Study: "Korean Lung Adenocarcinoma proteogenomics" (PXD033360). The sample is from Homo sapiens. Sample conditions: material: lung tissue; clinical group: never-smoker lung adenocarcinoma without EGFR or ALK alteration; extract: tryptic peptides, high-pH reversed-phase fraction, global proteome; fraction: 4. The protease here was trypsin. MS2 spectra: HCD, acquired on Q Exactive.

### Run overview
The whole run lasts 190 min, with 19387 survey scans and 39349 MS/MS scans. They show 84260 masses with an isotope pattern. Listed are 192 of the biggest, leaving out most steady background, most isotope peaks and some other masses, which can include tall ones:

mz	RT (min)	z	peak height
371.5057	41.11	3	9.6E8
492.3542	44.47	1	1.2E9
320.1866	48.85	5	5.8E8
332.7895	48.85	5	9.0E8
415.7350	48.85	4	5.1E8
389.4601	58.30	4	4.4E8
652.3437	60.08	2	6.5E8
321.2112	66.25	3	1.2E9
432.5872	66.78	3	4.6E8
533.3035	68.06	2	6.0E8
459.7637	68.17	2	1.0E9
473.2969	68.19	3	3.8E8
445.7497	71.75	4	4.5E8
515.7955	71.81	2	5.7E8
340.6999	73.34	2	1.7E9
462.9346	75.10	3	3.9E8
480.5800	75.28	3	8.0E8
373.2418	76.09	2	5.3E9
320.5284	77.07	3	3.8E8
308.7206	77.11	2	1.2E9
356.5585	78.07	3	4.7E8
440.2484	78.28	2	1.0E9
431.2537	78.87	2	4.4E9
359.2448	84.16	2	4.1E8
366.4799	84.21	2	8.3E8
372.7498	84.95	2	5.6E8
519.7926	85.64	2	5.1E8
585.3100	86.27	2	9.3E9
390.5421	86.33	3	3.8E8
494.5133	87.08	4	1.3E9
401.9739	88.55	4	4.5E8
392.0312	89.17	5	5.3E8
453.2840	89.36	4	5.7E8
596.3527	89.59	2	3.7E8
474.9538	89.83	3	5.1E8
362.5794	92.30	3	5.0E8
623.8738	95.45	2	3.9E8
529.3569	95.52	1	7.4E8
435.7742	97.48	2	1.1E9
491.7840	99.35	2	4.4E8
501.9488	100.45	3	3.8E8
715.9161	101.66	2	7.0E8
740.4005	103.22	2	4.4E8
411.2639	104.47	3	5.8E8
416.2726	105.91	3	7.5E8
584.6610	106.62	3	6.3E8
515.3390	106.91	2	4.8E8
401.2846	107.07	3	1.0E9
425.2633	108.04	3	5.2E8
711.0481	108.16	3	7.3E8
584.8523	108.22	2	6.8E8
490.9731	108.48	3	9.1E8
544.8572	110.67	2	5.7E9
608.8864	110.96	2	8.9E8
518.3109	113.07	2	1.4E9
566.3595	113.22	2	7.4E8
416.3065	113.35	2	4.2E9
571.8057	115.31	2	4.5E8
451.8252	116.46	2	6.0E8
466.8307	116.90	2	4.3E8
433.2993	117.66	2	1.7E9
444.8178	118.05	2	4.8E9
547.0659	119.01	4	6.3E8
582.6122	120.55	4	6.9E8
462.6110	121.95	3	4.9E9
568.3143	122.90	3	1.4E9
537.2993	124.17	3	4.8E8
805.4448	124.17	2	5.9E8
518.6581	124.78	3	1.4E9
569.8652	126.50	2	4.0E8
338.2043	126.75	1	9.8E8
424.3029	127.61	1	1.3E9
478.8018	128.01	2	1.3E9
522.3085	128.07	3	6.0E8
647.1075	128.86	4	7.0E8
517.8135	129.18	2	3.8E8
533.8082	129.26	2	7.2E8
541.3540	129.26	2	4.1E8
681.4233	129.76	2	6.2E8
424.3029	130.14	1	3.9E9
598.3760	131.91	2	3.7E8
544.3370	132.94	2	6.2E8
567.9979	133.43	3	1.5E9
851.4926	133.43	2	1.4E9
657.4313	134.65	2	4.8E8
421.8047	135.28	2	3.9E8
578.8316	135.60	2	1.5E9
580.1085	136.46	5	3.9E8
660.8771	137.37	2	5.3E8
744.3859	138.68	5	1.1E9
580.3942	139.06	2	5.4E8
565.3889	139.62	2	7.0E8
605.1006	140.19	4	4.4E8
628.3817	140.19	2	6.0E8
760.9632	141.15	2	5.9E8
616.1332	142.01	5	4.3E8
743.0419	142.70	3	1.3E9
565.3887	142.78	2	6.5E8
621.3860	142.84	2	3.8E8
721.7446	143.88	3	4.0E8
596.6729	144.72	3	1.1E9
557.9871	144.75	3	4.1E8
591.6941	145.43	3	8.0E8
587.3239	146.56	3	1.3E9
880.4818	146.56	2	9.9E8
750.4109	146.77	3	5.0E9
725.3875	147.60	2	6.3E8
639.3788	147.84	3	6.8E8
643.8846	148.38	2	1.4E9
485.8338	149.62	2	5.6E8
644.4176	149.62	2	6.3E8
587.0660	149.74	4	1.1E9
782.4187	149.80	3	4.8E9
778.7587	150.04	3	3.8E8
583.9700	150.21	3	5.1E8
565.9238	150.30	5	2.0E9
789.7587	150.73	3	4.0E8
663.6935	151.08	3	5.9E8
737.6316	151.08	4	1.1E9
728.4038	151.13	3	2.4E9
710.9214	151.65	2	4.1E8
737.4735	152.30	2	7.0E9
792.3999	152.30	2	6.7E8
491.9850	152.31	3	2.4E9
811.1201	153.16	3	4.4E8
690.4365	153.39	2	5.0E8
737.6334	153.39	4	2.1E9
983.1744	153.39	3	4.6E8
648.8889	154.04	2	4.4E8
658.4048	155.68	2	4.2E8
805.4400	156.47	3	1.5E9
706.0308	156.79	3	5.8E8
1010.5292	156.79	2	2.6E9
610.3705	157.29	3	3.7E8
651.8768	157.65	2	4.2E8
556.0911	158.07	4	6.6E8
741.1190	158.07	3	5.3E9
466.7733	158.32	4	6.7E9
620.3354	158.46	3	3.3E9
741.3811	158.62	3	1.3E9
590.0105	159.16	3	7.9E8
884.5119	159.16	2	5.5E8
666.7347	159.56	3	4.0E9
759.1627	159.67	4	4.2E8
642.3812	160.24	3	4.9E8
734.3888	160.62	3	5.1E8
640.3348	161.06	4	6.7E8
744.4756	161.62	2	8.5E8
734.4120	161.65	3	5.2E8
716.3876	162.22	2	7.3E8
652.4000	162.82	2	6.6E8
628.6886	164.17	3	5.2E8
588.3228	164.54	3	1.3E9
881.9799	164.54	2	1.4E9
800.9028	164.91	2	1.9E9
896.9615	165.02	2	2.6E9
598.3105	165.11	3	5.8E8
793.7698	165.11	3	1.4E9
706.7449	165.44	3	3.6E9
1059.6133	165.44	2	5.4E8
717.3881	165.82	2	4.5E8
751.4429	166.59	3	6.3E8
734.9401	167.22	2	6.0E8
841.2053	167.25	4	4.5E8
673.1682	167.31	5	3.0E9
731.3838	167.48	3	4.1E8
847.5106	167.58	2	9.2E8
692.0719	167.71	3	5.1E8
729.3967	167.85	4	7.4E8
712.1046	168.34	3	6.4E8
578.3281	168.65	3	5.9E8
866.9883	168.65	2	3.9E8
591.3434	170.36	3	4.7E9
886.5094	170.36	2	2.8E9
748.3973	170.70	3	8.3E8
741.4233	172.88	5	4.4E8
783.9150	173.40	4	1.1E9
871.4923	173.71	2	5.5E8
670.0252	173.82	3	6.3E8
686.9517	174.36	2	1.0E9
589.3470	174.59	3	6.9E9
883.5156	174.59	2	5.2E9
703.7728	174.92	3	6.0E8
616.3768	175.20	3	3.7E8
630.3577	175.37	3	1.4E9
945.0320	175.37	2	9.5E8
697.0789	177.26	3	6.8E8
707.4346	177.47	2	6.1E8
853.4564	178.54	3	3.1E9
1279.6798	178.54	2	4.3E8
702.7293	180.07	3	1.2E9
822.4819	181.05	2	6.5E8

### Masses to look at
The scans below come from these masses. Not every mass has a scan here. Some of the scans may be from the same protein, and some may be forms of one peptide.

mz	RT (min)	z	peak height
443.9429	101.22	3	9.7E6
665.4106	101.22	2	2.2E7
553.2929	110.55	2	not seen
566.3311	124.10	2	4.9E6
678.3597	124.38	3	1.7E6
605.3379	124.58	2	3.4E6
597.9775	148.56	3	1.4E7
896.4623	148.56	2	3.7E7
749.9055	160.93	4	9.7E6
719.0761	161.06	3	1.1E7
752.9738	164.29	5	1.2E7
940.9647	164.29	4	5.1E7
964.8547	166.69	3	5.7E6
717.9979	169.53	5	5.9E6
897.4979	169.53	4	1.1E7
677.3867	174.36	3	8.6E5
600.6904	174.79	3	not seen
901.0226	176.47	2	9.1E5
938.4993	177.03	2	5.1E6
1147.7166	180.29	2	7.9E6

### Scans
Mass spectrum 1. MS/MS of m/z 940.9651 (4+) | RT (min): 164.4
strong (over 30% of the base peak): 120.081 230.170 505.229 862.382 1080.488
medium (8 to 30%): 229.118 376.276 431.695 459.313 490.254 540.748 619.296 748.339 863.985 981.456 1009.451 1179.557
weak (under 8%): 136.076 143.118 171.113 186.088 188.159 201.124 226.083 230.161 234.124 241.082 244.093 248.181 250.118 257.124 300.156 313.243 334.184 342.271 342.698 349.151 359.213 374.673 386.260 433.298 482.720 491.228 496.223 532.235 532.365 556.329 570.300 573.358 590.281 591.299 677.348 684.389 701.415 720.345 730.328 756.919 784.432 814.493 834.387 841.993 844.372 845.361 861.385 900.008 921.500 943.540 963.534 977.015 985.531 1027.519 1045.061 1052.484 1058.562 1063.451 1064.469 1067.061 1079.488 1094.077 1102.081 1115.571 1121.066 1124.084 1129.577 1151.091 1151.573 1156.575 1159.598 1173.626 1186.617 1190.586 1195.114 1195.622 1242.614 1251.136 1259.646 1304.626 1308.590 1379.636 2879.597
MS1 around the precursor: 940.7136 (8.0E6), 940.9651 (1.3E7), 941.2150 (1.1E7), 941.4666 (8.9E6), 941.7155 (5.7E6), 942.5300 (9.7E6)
Assigned peaks:
m/z 376.28: y1 +K[TMT6plex]
m/z 359.21: b1 +[TMT6plex]-E
m/z 490.25: b2 +M
m/z 619.30: b3 +E
m/z 748.34: b4 +E
m/z 862.38: b5 +N
m/z 1009.45: b6 +F
m/z 1080.49: b7 +A
m/z 1179.56: b8 +V
m/z 1308.59: b9 +E
m/z 1379.64: b10 +A
m/z 459.31: y2-64
m/z 573.36: y3-64
m/z 701.42: y4-64
m/z 814.49: y5-64
m/z 943.54: y6-64
m/z 1058.56: y7-64
m/z 730.33: b4-18
m/z 844.37: b5-18
m/z 845.36: b5-17
m/z 1063.45: b7-17
m/z 591.30: a3
m/z 720.35: a4
m/z 834.39: a5
m/z 981.46: a6
m/z 143.12: int. AV-28
m/z 171.11: int. AV
m/z 186.09: int. AN
m/z 201.12: int. VE-28
m/z 226.08: int. EN-18
m/z 229.12: int. VE
m/z 244.09: int. EN
m/z 257.12: int. AAN
m/z 300.16: int. AVE
m/z 349.15: int. ANY
m/z 120.08: imm F
m/z 136.08: imm Y
m/z 230.17: whole tag
Best candidate: [TMT6plex]-EMEENFAVEAANYQDTIGRLQDEIQNM[Oxidation]K[TMT6plex] (prob. 90%)

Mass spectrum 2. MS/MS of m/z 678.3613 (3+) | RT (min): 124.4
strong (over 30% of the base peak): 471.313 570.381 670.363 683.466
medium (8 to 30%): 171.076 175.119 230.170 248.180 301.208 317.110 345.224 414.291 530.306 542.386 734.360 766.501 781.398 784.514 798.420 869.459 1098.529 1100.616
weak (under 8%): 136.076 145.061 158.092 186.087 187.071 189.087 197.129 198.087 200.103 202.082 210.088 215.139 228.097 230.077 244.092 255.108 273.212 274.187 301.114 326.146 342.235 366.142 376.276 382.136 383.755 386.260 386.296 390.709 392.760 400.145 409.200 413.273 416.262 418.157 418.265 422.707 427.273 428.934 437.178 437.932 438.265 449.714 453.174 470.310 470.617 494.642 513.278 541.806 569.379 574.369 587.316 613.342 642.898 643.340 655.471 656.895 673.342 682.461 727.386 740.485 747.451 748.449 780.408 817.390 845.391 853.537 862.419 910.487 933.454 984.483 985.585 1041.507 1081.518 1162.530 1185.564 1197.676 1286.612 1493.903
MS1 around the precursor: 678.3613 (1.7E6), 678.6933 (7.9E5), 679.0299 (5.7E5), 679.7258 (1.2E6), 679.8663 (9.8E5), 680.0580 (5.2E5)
Assigned peaks:
m/z 175.12: y1 +R
m/z 274.19: y2 +V
m/z 345.22: y3 +A
m/z 416.26: y4 +A
m/z 530.31: y5 +N
m/z 734.36: y7 +GM[Oxidation]
m/z 862.42: y8 +Q
m/z 933.45: y9 +A
m/z 1162.53: y12 +GGD
m/z 301.21: b1 +[TMT6plex]-A
m/z 414.29: b2 +I
m/z 471.31: b3 +G
m/z 570.38: b4 +V
m/z 683.47: b5 +L
m/z 784.51: b6 +T
m/z 985.59: b9 +SGG
m/z 1100.62: b10 +D
m/z 158.09: y1-17
m/z 513.28: y5-17
m/z 613.34: y6-64
m/z 670.36: y7-64
m/z 798.42: y8-64
m/z 845.39: y8-17
m/z 869.46: y9-64
m/z 984.48: y10-64
m/z 1041.51: y11-64
m/z 1098.53: y12-64
m/z 1185.56: y13-64
m/z 1286.61: y14-64
m/z 766.50: b6-18
m/z 853.54: b7-18
m/z 273.21: a1
m/z 386.30: a2
m/z 542.39: a4
m/z 655.47: a5
m/z 145.06: int. SG
m/z 171.08: int. TS-18
m/z 186.09: int. QG
m/z 187.07: int. DA
m/z 189.09: int. TS
m/z 197.13: int. LT-18
m/z 200.10: int. AQ
m/z 202.08: int. SGG
m/z 215.14: int. LT
m/z 230.08: int. GGD
m/z 244.09: int. GDA
m/z 301.11: int. GGDA
m/z 317.11: int. SGGD
m/z 230.17: whole tag
Best candidate: [TMT6plex]-AIGVLTSGGDAQGM[Oxidation]NAAVR (prob. 99%)

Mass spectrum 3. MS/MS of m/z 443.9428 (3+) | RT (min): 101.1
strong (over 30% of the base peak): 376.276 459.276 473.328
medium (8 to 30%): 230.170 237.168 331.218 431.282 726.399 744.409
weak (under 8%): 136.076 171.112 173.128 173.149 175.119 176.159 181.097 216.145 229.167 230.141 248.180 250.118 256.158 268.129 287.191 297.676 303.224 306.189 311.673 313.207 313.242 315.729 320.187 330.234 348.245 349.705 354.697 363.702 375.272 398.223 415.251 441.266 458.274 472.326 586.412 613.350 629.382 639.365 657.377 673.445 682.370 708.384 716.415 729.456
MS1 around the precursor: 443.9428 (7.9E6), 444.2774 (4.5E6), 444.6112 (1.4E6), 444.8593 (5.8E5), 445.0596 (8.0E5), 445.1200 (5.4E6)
Assigned peaks:
m/z 376.28: y1 +K[TMT6plex]
m/z 473.33: y2 +P
m/z 237.17: y2^2
m/z 586.41: y3 +L
m/z 673.45: y4 +S
m/z 331.22: b1 +[TMT6plex]-T
m/z 459.28: b2 +Q
m/z 657.38: b4 +PT
m/z 744.41: b5 +S
m/z 441.27: b2-18
m/z 639.37: b4-18
m/z 726.40: b5-18
m/z 303.22: a1
m/z 431.28: a2
m/z 629.38: a4
m/z 716.42: a5
m/z 230.17: whole tag
Best candidate: [TMT6plex]-TQPTSLPK[TMT6plex] (prob. 99%)

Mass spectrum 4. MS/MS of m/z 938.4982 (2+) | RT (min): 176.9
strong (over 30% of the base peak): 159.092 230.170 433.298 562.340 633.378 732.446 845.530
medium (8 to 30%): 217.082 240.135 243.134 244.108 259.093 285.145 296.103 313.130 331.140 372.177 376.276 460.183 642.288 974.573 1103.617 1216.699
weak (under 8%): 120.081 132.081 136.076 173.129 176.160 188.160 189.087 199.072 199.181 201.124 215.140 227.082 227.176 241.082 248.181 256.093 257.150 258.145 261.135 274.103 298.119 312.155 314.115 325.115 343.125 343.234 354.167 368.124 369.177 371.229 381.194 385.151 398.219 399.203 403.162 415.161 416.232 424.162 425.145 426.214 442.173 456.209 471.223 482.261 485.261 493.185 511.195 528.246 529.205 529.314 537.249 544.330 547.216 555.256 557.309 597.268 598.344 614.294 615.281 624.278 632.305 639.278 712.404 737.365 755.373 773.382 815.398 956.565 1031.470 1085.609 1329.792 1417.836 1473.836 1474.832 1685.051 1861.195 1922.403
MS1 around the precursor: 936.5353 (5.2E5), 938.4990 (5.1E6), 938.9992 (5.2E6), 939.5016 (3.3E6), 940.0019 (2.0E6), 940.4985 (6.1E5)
Assigned peaks:
m/z 376.28: y1 +K[TMT6plex]
m/z 433.30: y2 +G
m/z 562.34: y3 +E
m/z 633.38: y4 +A
m/z 732.45: y5 +V
m/z 845.53: y6 +L
m/z 974.57: y7 +E
m/z 1103.62: y8 +E
m/z 1216.70: y9 +L
m/z 1329.79: y10 +L
m/z 1473.84: y12 +GS
m/z 217.08: b2 +SE
m/z 403.16: b3 +W
m/z 460.18: b4 +G
m/z 547.22: b5 +S
m/z 773.38: b7 +LL
m/z 1031.47: b9 +EE
m/z 544.33: y3-18
m/z 956.57: y7-18
m/z 1085.61: y8-18
m/z 199.07: b2-18
m/z 385.15: b3-18
m/z 442.17: b4-18
m/z 529.21: b5-18
m/z 642.29: b6-18
m/z 755.37: b7-18
m/z 189.09: a2
m/z 173.13: int. SL-28
m/z 199.18: int. LL-28
m/z 201.12: int. SL
m/z 215.14: int. LE-28
m/z 227.18: int. LL
m/z 240.14: int. GSL-18
m/z 241.08: int. EE-18
m/z 243.13: int. LE
m/z 244.11: int. WG
m/z 258.15: int. GSL
m/z 259.09: int. EE
m/z 313.13: int. WGS-18
m/z 331.14: int. WGS
m/z 354.17: int. LEE-18
m/z 371.23: int. GSLL
m/z 372.18: int. LEE
m/z 485.26: int. LLEE
m/z 159.09: imm W
m/z 230.17: whole tag
m/z 1474.83: y12 13C
Best candidate: SEWGSLLEELVAEGK[TMT6plex] (prob. 99%)

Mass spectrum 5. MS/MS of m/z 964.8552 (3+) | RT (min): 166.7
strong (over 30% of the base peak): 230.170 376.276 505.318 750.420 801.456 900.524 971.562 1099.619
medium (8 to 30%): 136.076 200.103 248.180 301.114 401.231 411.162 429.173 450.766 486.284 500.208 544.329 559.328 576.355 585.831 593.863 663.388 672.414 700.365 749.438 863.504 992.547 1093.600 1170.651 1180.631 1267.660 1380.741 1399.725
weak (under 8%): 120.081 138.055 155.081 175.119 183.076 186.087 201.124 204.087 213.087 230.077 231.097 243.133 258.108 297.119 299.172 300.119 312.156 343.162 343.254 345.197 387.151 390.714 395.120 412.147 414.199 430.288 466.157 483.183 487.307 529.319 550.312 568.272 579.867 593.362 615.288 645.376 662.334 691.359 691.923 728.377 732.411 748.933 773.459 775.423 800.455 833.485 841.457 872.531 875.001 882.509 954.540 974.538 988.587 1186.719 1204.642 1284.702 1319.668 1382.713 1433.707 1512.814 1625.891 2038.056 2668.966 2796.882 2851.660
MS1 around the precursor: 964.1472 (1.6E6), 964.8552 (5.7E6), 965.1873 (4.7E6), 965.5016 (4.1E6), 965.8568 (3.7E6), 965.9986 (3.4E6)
Assigned peaks:
m/z 376.28: y1 +K[TMT6plex]
m/z 505.32: y2 +E
m/z 576.36: y3 +A
m/z 663.39: y4 +S
m/z 750.42: y5 +S
m/z 863.50: y6 +I
m/z 992.55: y7 +E
m/z 1093.60: y8 +T
m/z 1180.63: y9 +S
m/z 1267.66: y10 +S
m/z 1380.74: y11 +I
m/z 343.25: b1 +[TMT6plex]-L
m/z 430.29: b2 +S
m/z 559.33: b3 +E
m/z 672.41: b4 +I
m/z 801.46: b5 +E
m/z 900.52: b6 +V
m/z 971.56: b7 +A
m/z 1099.62: b8 +Q
m/z 1170.65: b9 +A
m/z 1284.70: b10 +N
m/z 1399.73: b11 +D
m/z 1512.81: b12 +I
m/z 1625.89: b13 +I
m/z 487.31: y2-18
m/z 645.38: y4-18
m/z 732.41: y5-18
m/z 974.54: y7-18
m/z 882.51: b6-18
m/z 1382.71: b11-17
m/z 773.46: a5
m/z 872.53: a6
m/z 186.09: int. AN
m/z 200.10: int. AQ
m/z 201.12: int. IS
m/z 213.09: int. TE-18
m/z 230.08: int. ND
m/z 231.10: int. TE
m/z 243.13: int. EI
m/z 299.17: int. VAQ
m/z 301.11: int. AND
m/z 343.16: int. NDI
m/z 414.20: int. ANDI
m/z 429.17: int. QAND
m/z 230.17: whole tag
Best candidate: [TMT6plex]-LSEIEVAQANDIISSTEISSAEK[TMT6plex] (prob. 99%)

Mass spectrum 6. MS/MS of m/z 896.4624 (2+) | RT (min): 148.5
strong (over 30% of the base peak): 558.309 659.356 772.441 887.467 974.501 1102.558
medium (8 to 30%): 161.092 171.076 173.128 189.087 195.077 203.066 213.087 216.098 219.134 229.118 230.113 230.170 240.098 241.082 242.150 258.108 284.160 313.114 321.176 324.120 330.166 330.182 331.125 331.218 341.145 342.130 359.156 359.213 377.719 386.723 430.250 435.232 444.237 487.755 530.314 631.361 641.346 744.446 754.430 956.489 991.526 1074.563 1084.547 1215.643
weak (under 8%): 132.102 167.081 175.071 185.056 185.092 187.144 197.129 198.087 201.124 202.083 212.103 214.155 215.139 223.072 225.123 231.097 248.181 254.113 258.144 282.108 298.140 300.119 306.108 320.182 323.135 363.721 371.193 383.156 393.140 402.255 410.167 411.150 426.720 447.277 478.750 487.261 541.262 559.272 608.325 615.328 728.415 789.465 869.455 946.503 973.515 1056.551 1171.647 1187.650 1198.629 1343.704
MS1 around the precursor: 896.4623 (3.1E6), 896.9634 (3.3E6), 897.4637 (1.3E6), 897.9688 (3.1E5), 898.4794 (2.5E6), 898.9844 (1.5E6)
Assigned peaks:
m/z 132.10: y1 +I
m/z 219.13: y2 +S
m/z 320.18: y3 +T
m/z 359.21: b1 +[TMT6plex]-E
m/z 430.25: b2 +A
m/z 558.31: b3 +Q
m/z 659.36: b4 +T
m/z 772.44: b5 +L
m/z 887.47: b6 +D
m/z 974.50: b7 +S
m/z 1102.56: b8 +Q
m/z 1215.64: b9 +I
m/z 1343.70: b10 +Q
m/z 201.12: y2-18
m/z 559.27: y5-18
m/z 641.35: b4-18
m/z 754.43: b5-18
m/z 869.46: b6-18
m/z 956.49: b7-18
m/z 1084.55: b8-18
m/z 331.22: a1
m/z 402.26: a2
m/z 530.31: a3
m/z 631.36: a4
m/z 744.45: a5
m/z 946.50: a7
m/z 1074.56: a8
m/z 1187.65: a9
m/z 161.09: int. TS-28
m/z 171.08: int. TS-18
m/z 175.07: int. DS-28
m/z 185.06: int. DS-18
m/z 187.14: int. TL-28
m/z 189.09: int. TS
m/z 197.13: int. TL-18
m/z 198.09: int. SQ-18
m/z 203.07: int. DS
m/z 212.10: int. QT-18
m/z 213.09: int. ET-18
m/z 214.16: int. QI-28
m/z 215.14: int. TL
m/z 216.10: int. SQ
m/z 229.12: int. LD
m/z 230.11: int. QT
m/z 231.10: int. ET
m/z 240.10: int. QE-18
m/z 242.15: int. QI
m/z 258.11: int. QE
m/z 313.11: int. DSQ-18
m/z 330.17: int. TLD
m/z 331.13: int. DSQ
m/z 341.15: int. QET-18
m/z 359.16: int. QET
m/z 371.19: int. IQE
m/z 230.17: whole tag
Best candidate: [TMT6plex]-EAQTLDSQIQETSI (prob. 99%)

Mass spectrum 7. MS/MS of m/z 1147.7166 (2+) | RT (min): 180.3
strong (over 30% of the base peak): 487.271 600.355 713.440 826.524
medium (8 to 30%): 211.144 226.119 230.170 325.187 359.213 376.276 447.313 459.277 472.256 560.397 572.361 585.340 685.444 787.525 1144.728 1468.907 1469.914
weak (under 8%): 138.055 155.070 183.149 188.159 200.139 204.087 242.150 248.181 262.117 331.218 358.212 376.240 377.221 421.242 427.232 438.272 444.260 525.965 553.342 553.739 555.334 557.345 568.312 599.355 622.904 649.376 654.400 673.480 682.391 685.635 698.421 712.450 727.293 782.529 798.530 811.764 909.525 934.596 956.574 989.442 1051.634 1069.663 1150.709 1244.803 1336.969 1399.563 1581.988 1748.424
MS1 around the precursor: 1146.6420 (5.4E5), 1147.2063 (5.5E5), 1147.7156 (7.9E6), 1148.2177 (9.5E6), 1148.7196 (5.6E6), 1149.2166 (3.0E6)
Assigned peaks:
m/z 376.28: y1 +K[TMT6plex]
m/z 447.31: y2 +A
m/z 560.40: y3 +L
m/z 673.48: y4 +I
m/z 787.53: y5 +N
m/z 934.60: y6 +F
m/z 1144.73: y8 +PL
m/z 1468.91: y11 +PQV
m/z 1581.99: y12 +I
m/z 359.21: b1 +[TMT6plex]-E
m/z 487.27: b2 +Q
m/z 600.36: b3 +L
m/z 713.44: b4 +I
m/z 826.52: b5 +I
m/z 1051.63: b7 +PQ
m/z 1150.71: b8 +V
m/z 331.22: a1
m/z 459.28: a2
m/z 572.36: a3
m/z 685.44: a4
m/z 798.53: a5
m/z 183.15: int. IP-28
m/z 211.14: int. IP
m/z 226.12: int. PQ
m/z 242.15: int. QL
m/z 262.12: int. FN
m/z 325.19: int. PQV
m/z 358.21: int. PLF
m/z 438.27: int. IPQV
m/z 472.26: int. PLFN
m/z 585.34: int. PLFNI
m/z 682.39: int. PQVPLF
m/z 698.42: int. PLFNIL
m/z 230.17: whole tag
m/z 1469.91: y11 13C
Best candidate: [TMT6plex]-EQLIIPQVPLFNILAK[TMT6plex] (prob. 99%)

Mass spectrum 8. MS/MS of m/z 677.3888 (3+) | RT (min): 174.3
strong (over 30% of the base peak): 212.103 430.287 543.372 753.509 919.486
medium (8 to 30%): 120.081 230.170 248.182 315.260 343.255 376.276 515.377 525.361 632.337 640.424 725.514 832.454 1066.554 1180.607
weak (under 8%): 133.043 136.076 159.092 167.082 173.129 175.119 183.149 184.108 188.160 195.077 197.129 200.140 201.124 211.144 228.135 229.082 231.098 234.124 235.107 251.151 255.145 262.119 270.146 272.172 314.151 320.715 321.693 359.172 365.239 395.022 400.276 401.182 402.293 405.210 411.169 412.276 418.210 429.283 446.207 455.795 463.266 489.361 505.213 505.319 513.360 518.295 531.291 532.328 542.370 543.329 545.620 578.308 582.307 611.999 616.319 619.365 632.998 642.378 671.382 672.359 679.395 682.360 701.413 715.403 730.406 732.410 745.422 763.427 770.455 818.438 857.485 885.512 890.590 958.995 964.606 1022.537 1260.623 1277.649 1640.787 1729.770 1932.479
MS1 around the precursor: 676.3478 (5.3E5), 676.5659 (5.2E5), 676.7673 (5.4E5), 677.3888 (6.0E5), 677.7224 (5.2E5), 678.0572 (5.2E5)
Assigned peaks:
m/z 405.21: y3 +RET
m/z 518.30: y4 +L
m/z 632.34: y5 +N
m/z 745.42: y6 +L
m/z 832.45: y7 +S
m/z 919.49: y8 +S
m/z 1066.55: y9 +F
m/z 1180.61: y10 +N
m/z 1277.65: y11 +P
m/z 343.26: b1 +[TMT6plex]-I
m/z 430.29: b2 +S
m/z 543.37: b3 +L
m/z 640.42: b4 +P
m/z 753.51: b5 +L
m/z 964.61: b7 +PN
m/z 231.10: y2-18
m/z 1260.62: y11-17
m/z 412.28: b2-18
m/z 525.36: b3-18
m/z 315.26: a1
m/z 402.29: a2
m/z 515.38: a3
m/z 725.51: a5
m/z 671.38: precursor-18^3
m/z 173.13: int. SL-28
m/z 183.15: int. LP-28
m/z 184.11: int. PN-28
m/z 200.14: int. LN-28
m/z 201.12: int. SL
m/z 211.14: int. LP
m/z 212.10: int. PN
m/z 228.14: int. LN
m/z 234.12: int. NF-28
m/z 235.11: int. FS
m/z 262.12: int. NF
m/z 359.17: int. PNF
m/z 446.21: int. PNFS
m/z 120.08: imm F
m/z 230.17: whole tag
Best candidate: [TMT6plex]-ISLPLPNFSSLNLRET (prob. 99%)

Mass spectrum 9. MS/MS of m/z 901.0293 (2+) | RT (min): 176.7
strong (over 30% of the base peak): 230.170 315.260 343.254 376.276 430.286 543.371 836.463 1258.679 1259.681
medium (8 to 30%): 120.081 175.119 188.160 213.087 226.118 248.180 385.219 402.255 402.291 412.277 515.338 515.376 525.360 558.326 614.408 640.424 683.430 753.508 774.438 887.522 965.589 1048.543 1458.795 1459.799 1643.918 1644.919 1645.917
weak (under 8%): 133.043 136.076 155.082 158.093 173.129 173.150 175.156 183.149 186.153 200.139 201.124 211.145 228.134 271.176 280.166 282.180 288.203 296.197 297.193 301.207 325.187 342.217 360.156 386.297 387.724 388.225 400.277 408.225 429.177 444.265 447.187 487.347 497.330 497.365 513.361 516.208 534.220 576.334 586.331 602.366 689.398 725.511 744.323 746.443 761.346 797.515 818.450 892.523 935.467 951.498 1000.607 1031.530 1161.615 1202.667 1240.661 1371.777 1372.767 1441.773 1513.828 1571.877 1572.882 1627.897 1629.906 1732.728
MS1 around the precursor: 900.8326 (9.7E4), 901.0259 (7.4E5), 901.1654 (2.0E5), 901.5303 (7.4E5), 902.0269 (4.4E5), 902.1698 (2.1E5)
Against scan 8, the neutral mass is about 229.10 Da lighter. Shared peaks include that scan's b1, b2, b3, b4 and b5. Shifted by that mass: scan 8's y10 to 951.50 (y8 here), y11 to 1048.54 (y9 here).
Assigned peaks:
m/z 175.12: y1 +R
m/z 288.20: y2 +L
m/z 602.37: y5 +SLN
m/z 689.40: y6 +S
m/z 836.46: y7 +F
m/z 951.50: y8 +N[Deamidated]
m/z 1048.54: y9 +P
m/z 1258.68: y11 +PL
m/z 1458.80: y13 +SL
m/z 343.25: b1 +[TMT6plex]-I
m/z 430.29: b2 +S
m/z 543.37: b3 +L
m/z 640.42: b4 +P
m/z 753.51: b5 +L
m/z 965.59: b7 +PN[Deamidated]
m/z 158.09: y1-17
m/z 271.18: y2-17
m/z 385.22: y3-17
m/z 818.45: y7-18
m/z 1240.66: y11-18
m/z 1441.77: y13-17
m/z 412.28: b2-18
m/z 525.36: b3-18
m/z 315.26: a1
m/z 402.29: a2
m/z 515.38: a3
m/z 725.51: a5
m/z 173.13: int. SL-28
m/z 183.15: int. LP-28
m/z 200.14: int. LN-28
m/z 201.12: int. SL
m/z 211.15: int. LP
m/z 213.09: int. PN[Deamidated]
m/z 228.13: int. LN
m/z 360.16: int. PN[Deamidated]F
m/z 447.19: int. PN[Deamidated]FS
m/z 534.22: int. PN[Deamidated]FSS
m/z 120.08: imm F
m/z 230.17: whole tag
m/z 1259.68: y11 13C
m/z 1459.80: y13 13C
Best candidate: [TMT6plex]-ISLPLPN[Deamidated]FSSLNLR (prob. 90%)

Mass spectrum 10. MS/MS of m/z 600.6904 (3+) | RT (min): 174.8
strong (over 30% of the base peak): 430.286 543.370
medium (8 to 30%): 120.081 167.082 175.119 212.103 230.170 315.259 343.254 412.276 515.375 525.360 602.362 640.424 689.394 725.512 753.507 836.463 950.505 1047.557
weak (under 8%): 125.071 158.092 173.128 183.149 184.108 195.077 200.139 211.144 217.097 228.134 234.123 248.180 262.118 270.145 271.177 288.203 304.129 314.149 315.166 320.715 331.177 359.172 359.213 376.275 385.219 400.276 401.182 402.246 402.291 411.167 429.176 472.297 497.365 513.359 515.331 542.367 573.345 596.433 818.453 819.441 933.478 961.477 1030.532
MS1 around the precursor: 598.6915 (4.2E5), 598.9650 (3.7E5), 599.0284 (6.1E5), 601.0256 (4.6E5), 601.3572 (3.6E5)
Compared with scan 9, this peptide measures about 0.99 Da lighter. Recurring here: that scan's b3, b4, b5, y1, y2, y5, y6 and y7. Moved by the same mass: that scan's y8 to 950.51, y9 to 1047.56.
Assigned peaks:
m/z 175.12: y1 +R
m/z 288.20: y2 +L
m/z 402.25: y3 +N
m/z 515.33: y4 +L
m/z 602.36: y5 +S
m/z 689.39: y6 +S
m/z 836.46: y7 +F
m/z 950.51: y8 +N
m/z 1047.56: y9 +P
m/z 343.25: b1 +[TMT6plex]-I
m/z 430.29: b2 +S
m/z 543.37: b3 +L
m/z 640.42: b4 +P
m/z 753.51: b5 +L
m/z 158.09: y1-17
m/z 271.18: y2-17
m/z 385.22: y3-17
m/z 818.45: y7-18
m/z 819.44: y7-17
m/z 933.48: y8-17
m/z 1030.53: y9-17
m/z 412.28: b2-18
m/z 525.36: b3-18
m/z 315.26: a1
m/z 402.29: a2
m/z 515.38: a3
m/z 725.51: a5
m/z 183.15: int. LP-28
m/z 184.11: int. PN-28
m/z 200.14: int. LN-28
m/z 211.14: int. LP
m/z 212.10: int. PN
m/z 228.13: int. LN
m/z 234.12: int. NF-28
m/z 262.12: int. NF
m/z 315.17: int. SLN
m/z 359.17: int. PNF
m/z 120.08: imm F
m/z 230.17: whole tag
Best candidate: [TMT6plex]-ISLPLPNFSSLNLR (prob. 99%)

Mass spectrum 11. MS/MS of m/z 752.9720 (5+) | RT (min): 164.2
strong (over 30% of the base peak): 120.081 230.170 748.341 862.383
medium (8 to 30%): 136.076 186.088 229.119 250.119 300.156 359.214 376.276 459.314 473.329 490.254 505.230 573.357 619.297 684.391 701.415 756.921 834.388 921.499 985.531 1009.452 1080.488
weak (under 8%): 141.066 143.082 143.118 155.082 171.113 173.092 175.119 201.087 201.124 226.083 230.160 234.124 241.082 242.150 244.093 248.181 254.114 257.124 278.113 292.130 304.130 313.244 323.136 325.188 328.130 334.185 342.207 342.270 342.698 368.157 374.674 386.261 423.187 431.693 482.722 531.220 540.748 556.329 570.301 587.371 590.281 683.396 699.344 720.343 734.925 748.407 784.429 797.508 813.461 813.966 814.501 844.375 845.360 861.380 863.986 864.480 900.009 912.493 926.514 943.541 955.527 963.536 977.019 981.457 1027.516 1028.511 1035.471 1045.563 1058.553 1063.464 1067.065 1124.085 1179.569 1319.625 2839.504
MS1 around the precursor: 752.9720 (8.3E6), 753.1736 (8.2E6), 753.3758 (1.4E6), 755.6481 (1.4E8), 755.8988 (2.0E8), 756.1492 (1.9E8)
The same neutral mass as scan 1, in a different charge state and at about the same time. Shared peaks include that scan's b1, b2, b3, b4, b5, b6, b7 and y1.
Assigned peaks:
m/z 376.28: y1 +K[TMT6plex]
m/z 359.21: b1 +[TMT6plex]-E
m/z 490.25: b2 +M
m/z 619.30: b3 +E
m/z 748.34: b4 +E
m/z 862.38: b5 +N
m/z 1009.45: b6 +F
m/z 1080.49: b7 +A
m/z 459.31: y2-64
m/z 573.36: y3-64
m/z 701.42: y4-64
m/z 814.50: y5-64
m/z 943.54: y6-64
m/z 844.38: b5-18
m/z 845.36: b5-17
m/z 1063.46: b7-17
m/z 720.34: a4
m/z 834.39: a5
m/z 981.46: a6
m/z 143.08: int. AA
m/z 143.12: int. AV-28
m/z 171.11: int. AV
m/z 173.09: int. EA-28
m/z 186.09: int. AN
m/z 201.09: int. EA
m/z 201.12: int. VE-28
m/z 226.08: int. EN-18
m/z 229.12: int. VE
m/z 242.15: int. LQ
m/z 244.09: int. EN
m/z 250.12: int. NY-28
m/z 257.12: int. AAN
m/z 278.11: int. NY
m/z 292.13: int. YQ
m/z 300.16: int. AVE
m/z 120.08: imm F
m/z 136.08: imm Y
m/z 230.17: whole tag
Best candidate: [TMT6plex]-EMEENFAVEAANYQDTIGRLQDEIQNM[Oxidation]K[TMT6plex] (prob. 90%)

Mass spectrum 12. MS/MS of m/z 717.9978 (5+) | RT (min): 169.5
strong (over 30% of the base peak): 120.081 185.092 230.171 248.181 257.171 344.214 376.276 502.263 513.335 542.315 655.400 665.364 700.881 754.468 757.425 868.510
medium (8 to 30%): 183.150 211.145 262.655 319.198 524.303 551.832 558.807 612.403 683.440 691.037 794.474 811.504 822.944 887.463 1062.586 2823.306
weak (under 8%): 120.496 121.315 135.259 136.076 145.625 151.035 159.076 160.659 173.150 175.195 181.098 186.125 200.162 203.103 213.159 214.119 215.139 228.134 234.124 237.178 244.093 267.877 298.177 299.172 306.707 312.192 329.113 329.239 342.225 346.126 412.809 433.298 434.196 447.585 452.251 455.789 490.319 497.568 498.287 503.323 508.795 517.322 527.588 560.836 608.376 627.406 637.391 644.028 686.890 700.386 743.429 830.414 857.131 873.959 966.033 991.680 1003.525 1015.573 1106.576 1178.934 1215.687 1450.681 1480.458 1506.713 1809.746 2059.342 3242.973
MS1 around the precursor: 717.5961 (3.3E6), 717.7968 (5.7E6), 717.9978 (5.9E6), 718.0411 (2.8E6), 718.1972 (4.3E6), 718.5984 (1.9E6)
Assigned peaks:
m/z 376.28: y1 +K[TMT6plex]
m/z 513.34: y2 +H
m/z 257.17: y2^2
m/z 612.40: y3 +V
m/z 306.71: y3^2
m/z 683.44: y4 +A
m/z 342.23: y4^2
m/z 811.50: y5 +Q
m/z 455.79: y6^2 +V
m/z 644.03: y14^3
m/z 857.13: y20^3
m/z 344.21: b1 +[TMT6plex]-N
m/z 542.32: b3 +PT
m/z 655.40: b4 +I
m/z 754.47: b5 +V
m/z 868.51: b6 +N
m/z 1015.57: b7 +F
m/z 794.47: y5-17
m/z 524.30: b3-18
m/z 637.39: b4-18
m/z 627.41: a4
m/z 183.15: int. PI-28
m/z 186.13: int. VN-28
m/z 211.15: int. PI
m/z 213.16: int. IV
m/z 214.12: int. VN
m/z 215.14: int. TI
m/z 228.13: int. VQ
m/z 299.17: int. VQA
m/z 312.19: int. PTI
m/z 346.13: int. SEE
m/z 120.08: imm F
m/z 136.08: imm Y
m/z 230.17: whole tag
Best candidate: [TMT6plex]-NPTIVNFPITNVDLREYLSEEVQAVHK[TMT6plex] via the M+2 peak (prob. 98%)

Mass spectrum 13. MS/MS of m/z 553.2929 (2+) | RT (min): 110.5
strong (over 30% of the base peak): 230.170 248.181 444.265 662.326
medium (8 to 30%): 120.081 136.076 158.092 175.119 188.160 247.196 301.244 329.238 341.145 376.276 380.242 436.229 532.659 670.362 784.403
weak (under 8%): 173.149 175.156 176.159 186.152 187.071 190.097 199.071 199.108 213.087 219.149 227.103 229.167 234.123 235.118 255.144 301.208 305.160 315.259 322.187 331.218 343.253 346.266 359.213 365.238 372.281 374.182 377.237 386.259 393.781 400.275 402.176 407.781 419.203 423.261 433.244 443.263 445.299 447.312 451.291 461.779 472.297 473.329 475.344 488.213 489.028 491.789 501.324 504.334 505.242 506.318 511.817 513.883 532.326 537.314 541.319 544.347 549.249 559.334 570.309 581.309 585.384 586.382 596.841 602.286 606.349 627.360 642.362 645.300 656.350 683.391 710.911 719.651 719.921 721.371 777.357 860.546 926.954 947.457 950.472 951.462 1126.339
Assigned peaks: none made
Best candidate: unidentified

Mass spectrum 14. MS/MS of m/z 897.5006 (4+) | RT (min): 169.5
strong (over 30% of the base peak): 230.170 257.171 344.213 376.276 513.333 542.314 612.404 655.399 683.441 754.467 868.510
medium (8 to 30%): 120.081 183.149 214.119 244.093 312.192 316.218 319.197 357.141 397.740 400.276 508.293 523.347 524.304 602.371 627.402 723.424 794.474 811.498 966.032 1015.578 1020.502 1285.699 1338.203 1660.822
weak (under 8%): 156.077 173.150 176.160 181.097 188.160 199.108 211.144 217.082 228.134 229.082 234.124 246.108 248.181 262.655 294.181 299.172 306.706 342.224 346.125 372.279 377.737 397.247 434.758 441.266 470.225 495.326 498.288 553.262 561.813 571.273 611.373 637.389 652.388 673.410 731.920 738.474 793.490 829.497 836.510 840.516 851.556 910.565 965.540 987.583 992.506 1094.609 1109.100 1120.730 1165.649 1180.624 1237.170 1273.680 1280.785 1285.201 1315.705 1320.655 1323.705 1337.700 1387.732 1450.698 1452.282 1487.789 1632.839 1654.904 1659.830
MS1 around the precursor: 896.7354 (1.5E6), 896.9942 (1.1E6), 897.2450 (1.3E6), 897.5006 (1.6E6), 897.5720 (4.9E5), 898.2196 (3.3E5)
Assigned peaks:
m/z 376.28: y1 +K[TMT6plex]
m/z 513.33: y2 +H
m/z 257.17: y2^2
m/z 612.40: y3 +V
m/z 306.71: y3^2
m/z 683.44: y4 +A
m/z 342.22: y4^2
m/z 811.50: y5 +Q
m/z 910.57: y6 +V
m/z 965.54: y14^2
m/z 1180.62: y18^2
m/z 1237.17: y19^2 +I
m/z 1285.70: y20^2 +P
m/z 344.21: b1 +[TMT6plex]-N
m/z 441.27: b2 +P
m/z 542.31: b3 +T
m/z 655.40: b4 +I
m/z 754.47: b5 +V
m/z 868.51: b6 +N
m/z 1015.58: b7 +F
m/z 1109.10: b17^2
m/z 1165.65: b18^2 +L
m/z 1273.68: b20^2 +SE
m/z 1338.20: b21^2 +E
m/z 1387.73: b22^2 +V
m/z 495.33: y2-18
m/z 794.47: y5-17
m/z 397.74: y5-17^2
m/z 524.30: b3-18
m/z 637.39: b4-18
m/z 1094.61: b8-18
m/z 316.22: a1
m/z 627.40: a4
m/z 840.52: a6
m/z 987.58: a7
m/z 181.10: int. PT-18
m/z 183.15: int. PI-28
m/z 199.11: int. PT
m/z 211.14: int. PI
m/z 214.12: int. VN
m/z 217.08: int. TN[Deamidated]
m/z 228.13: int. VQ
m/z 294.18: int. PTI-18
m/z 299.17: int. VQA
m/z 312.19: int. PTI
m/z 346.13: int. SEE
m/z 120.08: imm F
m/z 230.17: whole tag
Best candidate: [TMT6plex]-NPTIVNFPITN[Deamidated]VDLREYLSEEVQAVHK[TMT6plex] via the M+2 peak (prob. 70%); or [TMT6plex]-NPTIVNFPITNVDLREYLSEEVQAVHK[TMT6plex] via the M+3 peak (prob. 20%)
The extra dalton could be deamidation or an isotope peak.

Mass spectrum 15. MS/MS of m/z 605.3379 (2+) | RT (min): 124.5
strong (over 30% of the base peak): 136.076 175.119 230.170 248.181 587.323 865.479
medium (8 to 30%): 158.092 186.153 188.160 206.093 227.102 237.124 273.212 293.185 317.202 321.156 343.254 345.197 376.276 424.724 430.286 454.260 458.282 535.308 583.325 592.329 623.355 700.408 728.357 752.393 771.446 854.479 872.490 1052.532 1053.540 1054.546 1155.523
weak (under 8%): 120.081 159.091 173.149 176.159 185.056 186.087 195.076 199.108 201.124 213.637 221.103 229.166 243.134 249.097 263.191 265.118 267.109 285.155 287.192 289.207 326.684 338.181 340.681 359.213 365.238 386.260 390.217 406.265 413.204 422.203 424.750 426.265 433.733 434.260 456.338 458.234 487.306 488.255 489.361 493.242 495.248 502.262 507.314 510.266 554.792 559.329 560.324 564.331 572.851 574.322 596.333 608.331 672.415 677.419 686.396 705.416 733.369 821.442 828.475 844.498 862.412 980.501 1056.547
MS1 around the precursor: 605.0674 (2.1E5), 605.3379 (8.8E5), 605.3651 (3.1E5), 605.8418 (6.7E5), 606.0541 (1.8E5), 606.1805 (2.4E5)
Assigned peaks:
m/z 175.12: y1 +R
m/z 338.18: y2 +Y
m/z 510.27: y4 +AT
m/z 623.36: y5 +I
m/z 752.39: y6 +E
m/z 865.48: y7 +I
m/z 345.20: b1 +[TMT6plex]-D
m/z 458.28: b2 +I
m/z 587.32: b3 +E
m/z 700.41: b4 +I
m/z 771.45: b5 +A
m/z 872.49: b6 +T
m/z 158.09: y1-17
m/z 321.16: y2-17
m/z 422.20: y3-17
m/z 493.24: y4-17
m/z 854.48: b6-18
m/z 317.20: a1
m/z 430.29: a2
m/z 559.33: a3
m/z 672.42: a4
m/z 844.50: a6
m/z 596.33: precursor-18^2
m/z 136.08: imm Y
m/z 230.17: whole tag
Best candidate: [TMT6plex]-DIEIATYR (prob. 80%); or [TMT6plex]-DLEIATYR (prob. 15%)
Leucine and isoleucine cannot be told apart here.

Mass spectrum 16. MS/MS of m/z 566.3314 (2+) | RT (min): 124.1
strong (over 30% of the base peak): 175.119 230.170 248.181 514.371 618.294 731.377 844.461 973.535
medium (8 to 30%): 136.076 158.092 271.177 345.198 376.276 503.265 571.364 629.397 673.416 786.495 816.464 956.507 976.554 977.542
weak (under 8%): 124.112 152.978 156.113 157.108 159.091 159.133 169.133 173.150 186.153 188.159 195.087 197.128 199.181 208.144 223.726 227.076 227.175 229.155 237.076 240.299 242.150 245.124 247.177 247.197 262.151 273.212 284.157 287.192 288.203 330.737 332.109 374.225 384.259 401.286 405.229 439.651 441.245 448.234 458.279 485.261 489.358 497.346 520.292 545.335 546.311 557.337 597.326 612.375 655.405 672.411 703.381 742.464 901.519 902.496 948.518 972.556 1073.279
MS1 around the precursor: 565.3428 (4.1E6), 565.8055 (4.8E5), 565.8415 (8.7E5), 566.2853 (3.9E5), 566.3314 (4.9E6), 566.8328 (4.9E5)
Assigned peaks:
m/z 175.12: y1 +R
m/z 288.20: y2 +L
m/z 401.29: y3 +L
m/z 514.37: y4 +L
m/z 629.40: y5 +D
m/z 287.19: b1 +[TMT6plex]-G
m/z 374.23: b2 +S
m/z 503.27: b3 +E
m/z 618.29: b4 +D
m/z 731.38: b5 +L
m/z 844.46: b6 +L
m/z 157.11: y1-18
m/z 158.09: y1-17
m/z 271.18: y2-17
m/z 384.26: y3-17
m/z 497.35: y4-17
m/z 612.38: y5-17
m/z 703.38: a5
m/z 816.46: a6
m/z 199.18: int. LL-28
m/z 227.18: int. LL
m/z 332.11: int. SED
m/z 230.17: whole tag
Best candidate: [TMT6plex]-GSEDLLLR (prob. 95%)

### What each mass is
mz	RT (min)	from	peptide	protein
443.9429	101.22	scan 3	[TMT6plex]-TQPTSLPK[TMT6plex]	MAP4
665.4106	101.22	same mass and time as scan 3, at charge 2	[TMT6plex]-TQPTSLPK[TMT6plex]	MAP4
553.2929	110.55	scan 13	unknown	-
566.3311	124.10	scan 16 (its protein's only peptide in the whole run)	[TMT6plex]-GSEDLLLR	ST3GAL4 (rests on one peptide)
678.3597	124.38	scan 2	[TMT6plex]-AIGVLTSGGDAQGM[Oxidation]NAAVR	PFKL (or a close relative)
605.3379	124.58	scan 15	[TMT6plex]-DIEIATYR (I or L uncertain)	VIM (or a close relative)
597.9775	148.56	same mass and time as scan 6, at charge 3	[TMT6plex]-EAQTLDSQIQETSI	MAP4
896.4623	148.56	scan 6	[TMT6plex]-EAQTLDSQIQETSI	MAP4
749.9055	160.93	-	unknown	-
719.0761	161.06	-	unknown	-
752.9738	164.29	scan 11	[TMT6plex]-EMEENFAVEAANYQDTIGRLQDEIQNM[Oxidation]K[TMT6plex]	VIM
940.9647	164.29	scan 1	[TMT6plex]-EMEENFAVEAANYQDTIGRLQDEIQNM[Oxidation]K[TMT6plex]	VIM
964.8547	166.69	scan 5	[TMT6plex]-LSEIEVAQANDIISSTEISSAEK[TMT6plex]	MAP4
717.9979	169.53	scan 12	[TMT6plex]-NPTIVNFPITNVDLREYLSEEVQAVHK[TMT6plex] via the M+2 peak	USP39
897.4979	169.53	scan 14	[TMT6plex]-NPTIVNFPITN[Deamidated]VDLREYLSEEVQAVHK[TMT6plex] via the M+2 peak (uncertain)	USP39
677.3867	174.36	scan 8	[TMT6plex]-ISLPLPNFSSLNLRET	VIM
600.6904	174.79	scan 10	[TMT6plex]-ISLPLPNFSSLNLR	VIM
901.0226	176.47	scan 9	[TMT6plex]-ISLPLPN[Deamidated]FSSLNLR	VIM
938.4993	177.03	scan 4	SEWGSLLEELVAEGK[TMT6plex]	PFKL
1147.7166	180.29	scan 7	[TMT6plex]-EQLIIPQVPLFNILAK[TMT6plex]	USP39

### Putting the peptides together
- Scans 1, 8, 9, 10, 11 and 15: 4 peptides of Vimentin (VIM, P08670). These scans cover residues 346-373, 394-401 and 411-426 of its 466 residues. 1 of the peptides could also come from a close relative.
- Scans 2 and 4: 2 peptides of ATP-dependent 6-phosphofructokinase, liver type (PFKL, P17858). These scans cover residues 17-35 and 130-144 of its 780 residues. 1 of the peptides could also come from a close relative.
- Scans 3, 5 and 6: 3 peptides of Microtubule-associated protein 4 (MAP4, P27816). These scans cover residues 413-435, 719-726 and 1139-1152 of its 1152 residues.
- Scans 7, 12 and 14: 2 peptides of Ubiquitin carboxyl-terminal hydrolase 39 (USP39, Q53GS9). These scans cover residues 406-421 and 467-493 of its 565 residues.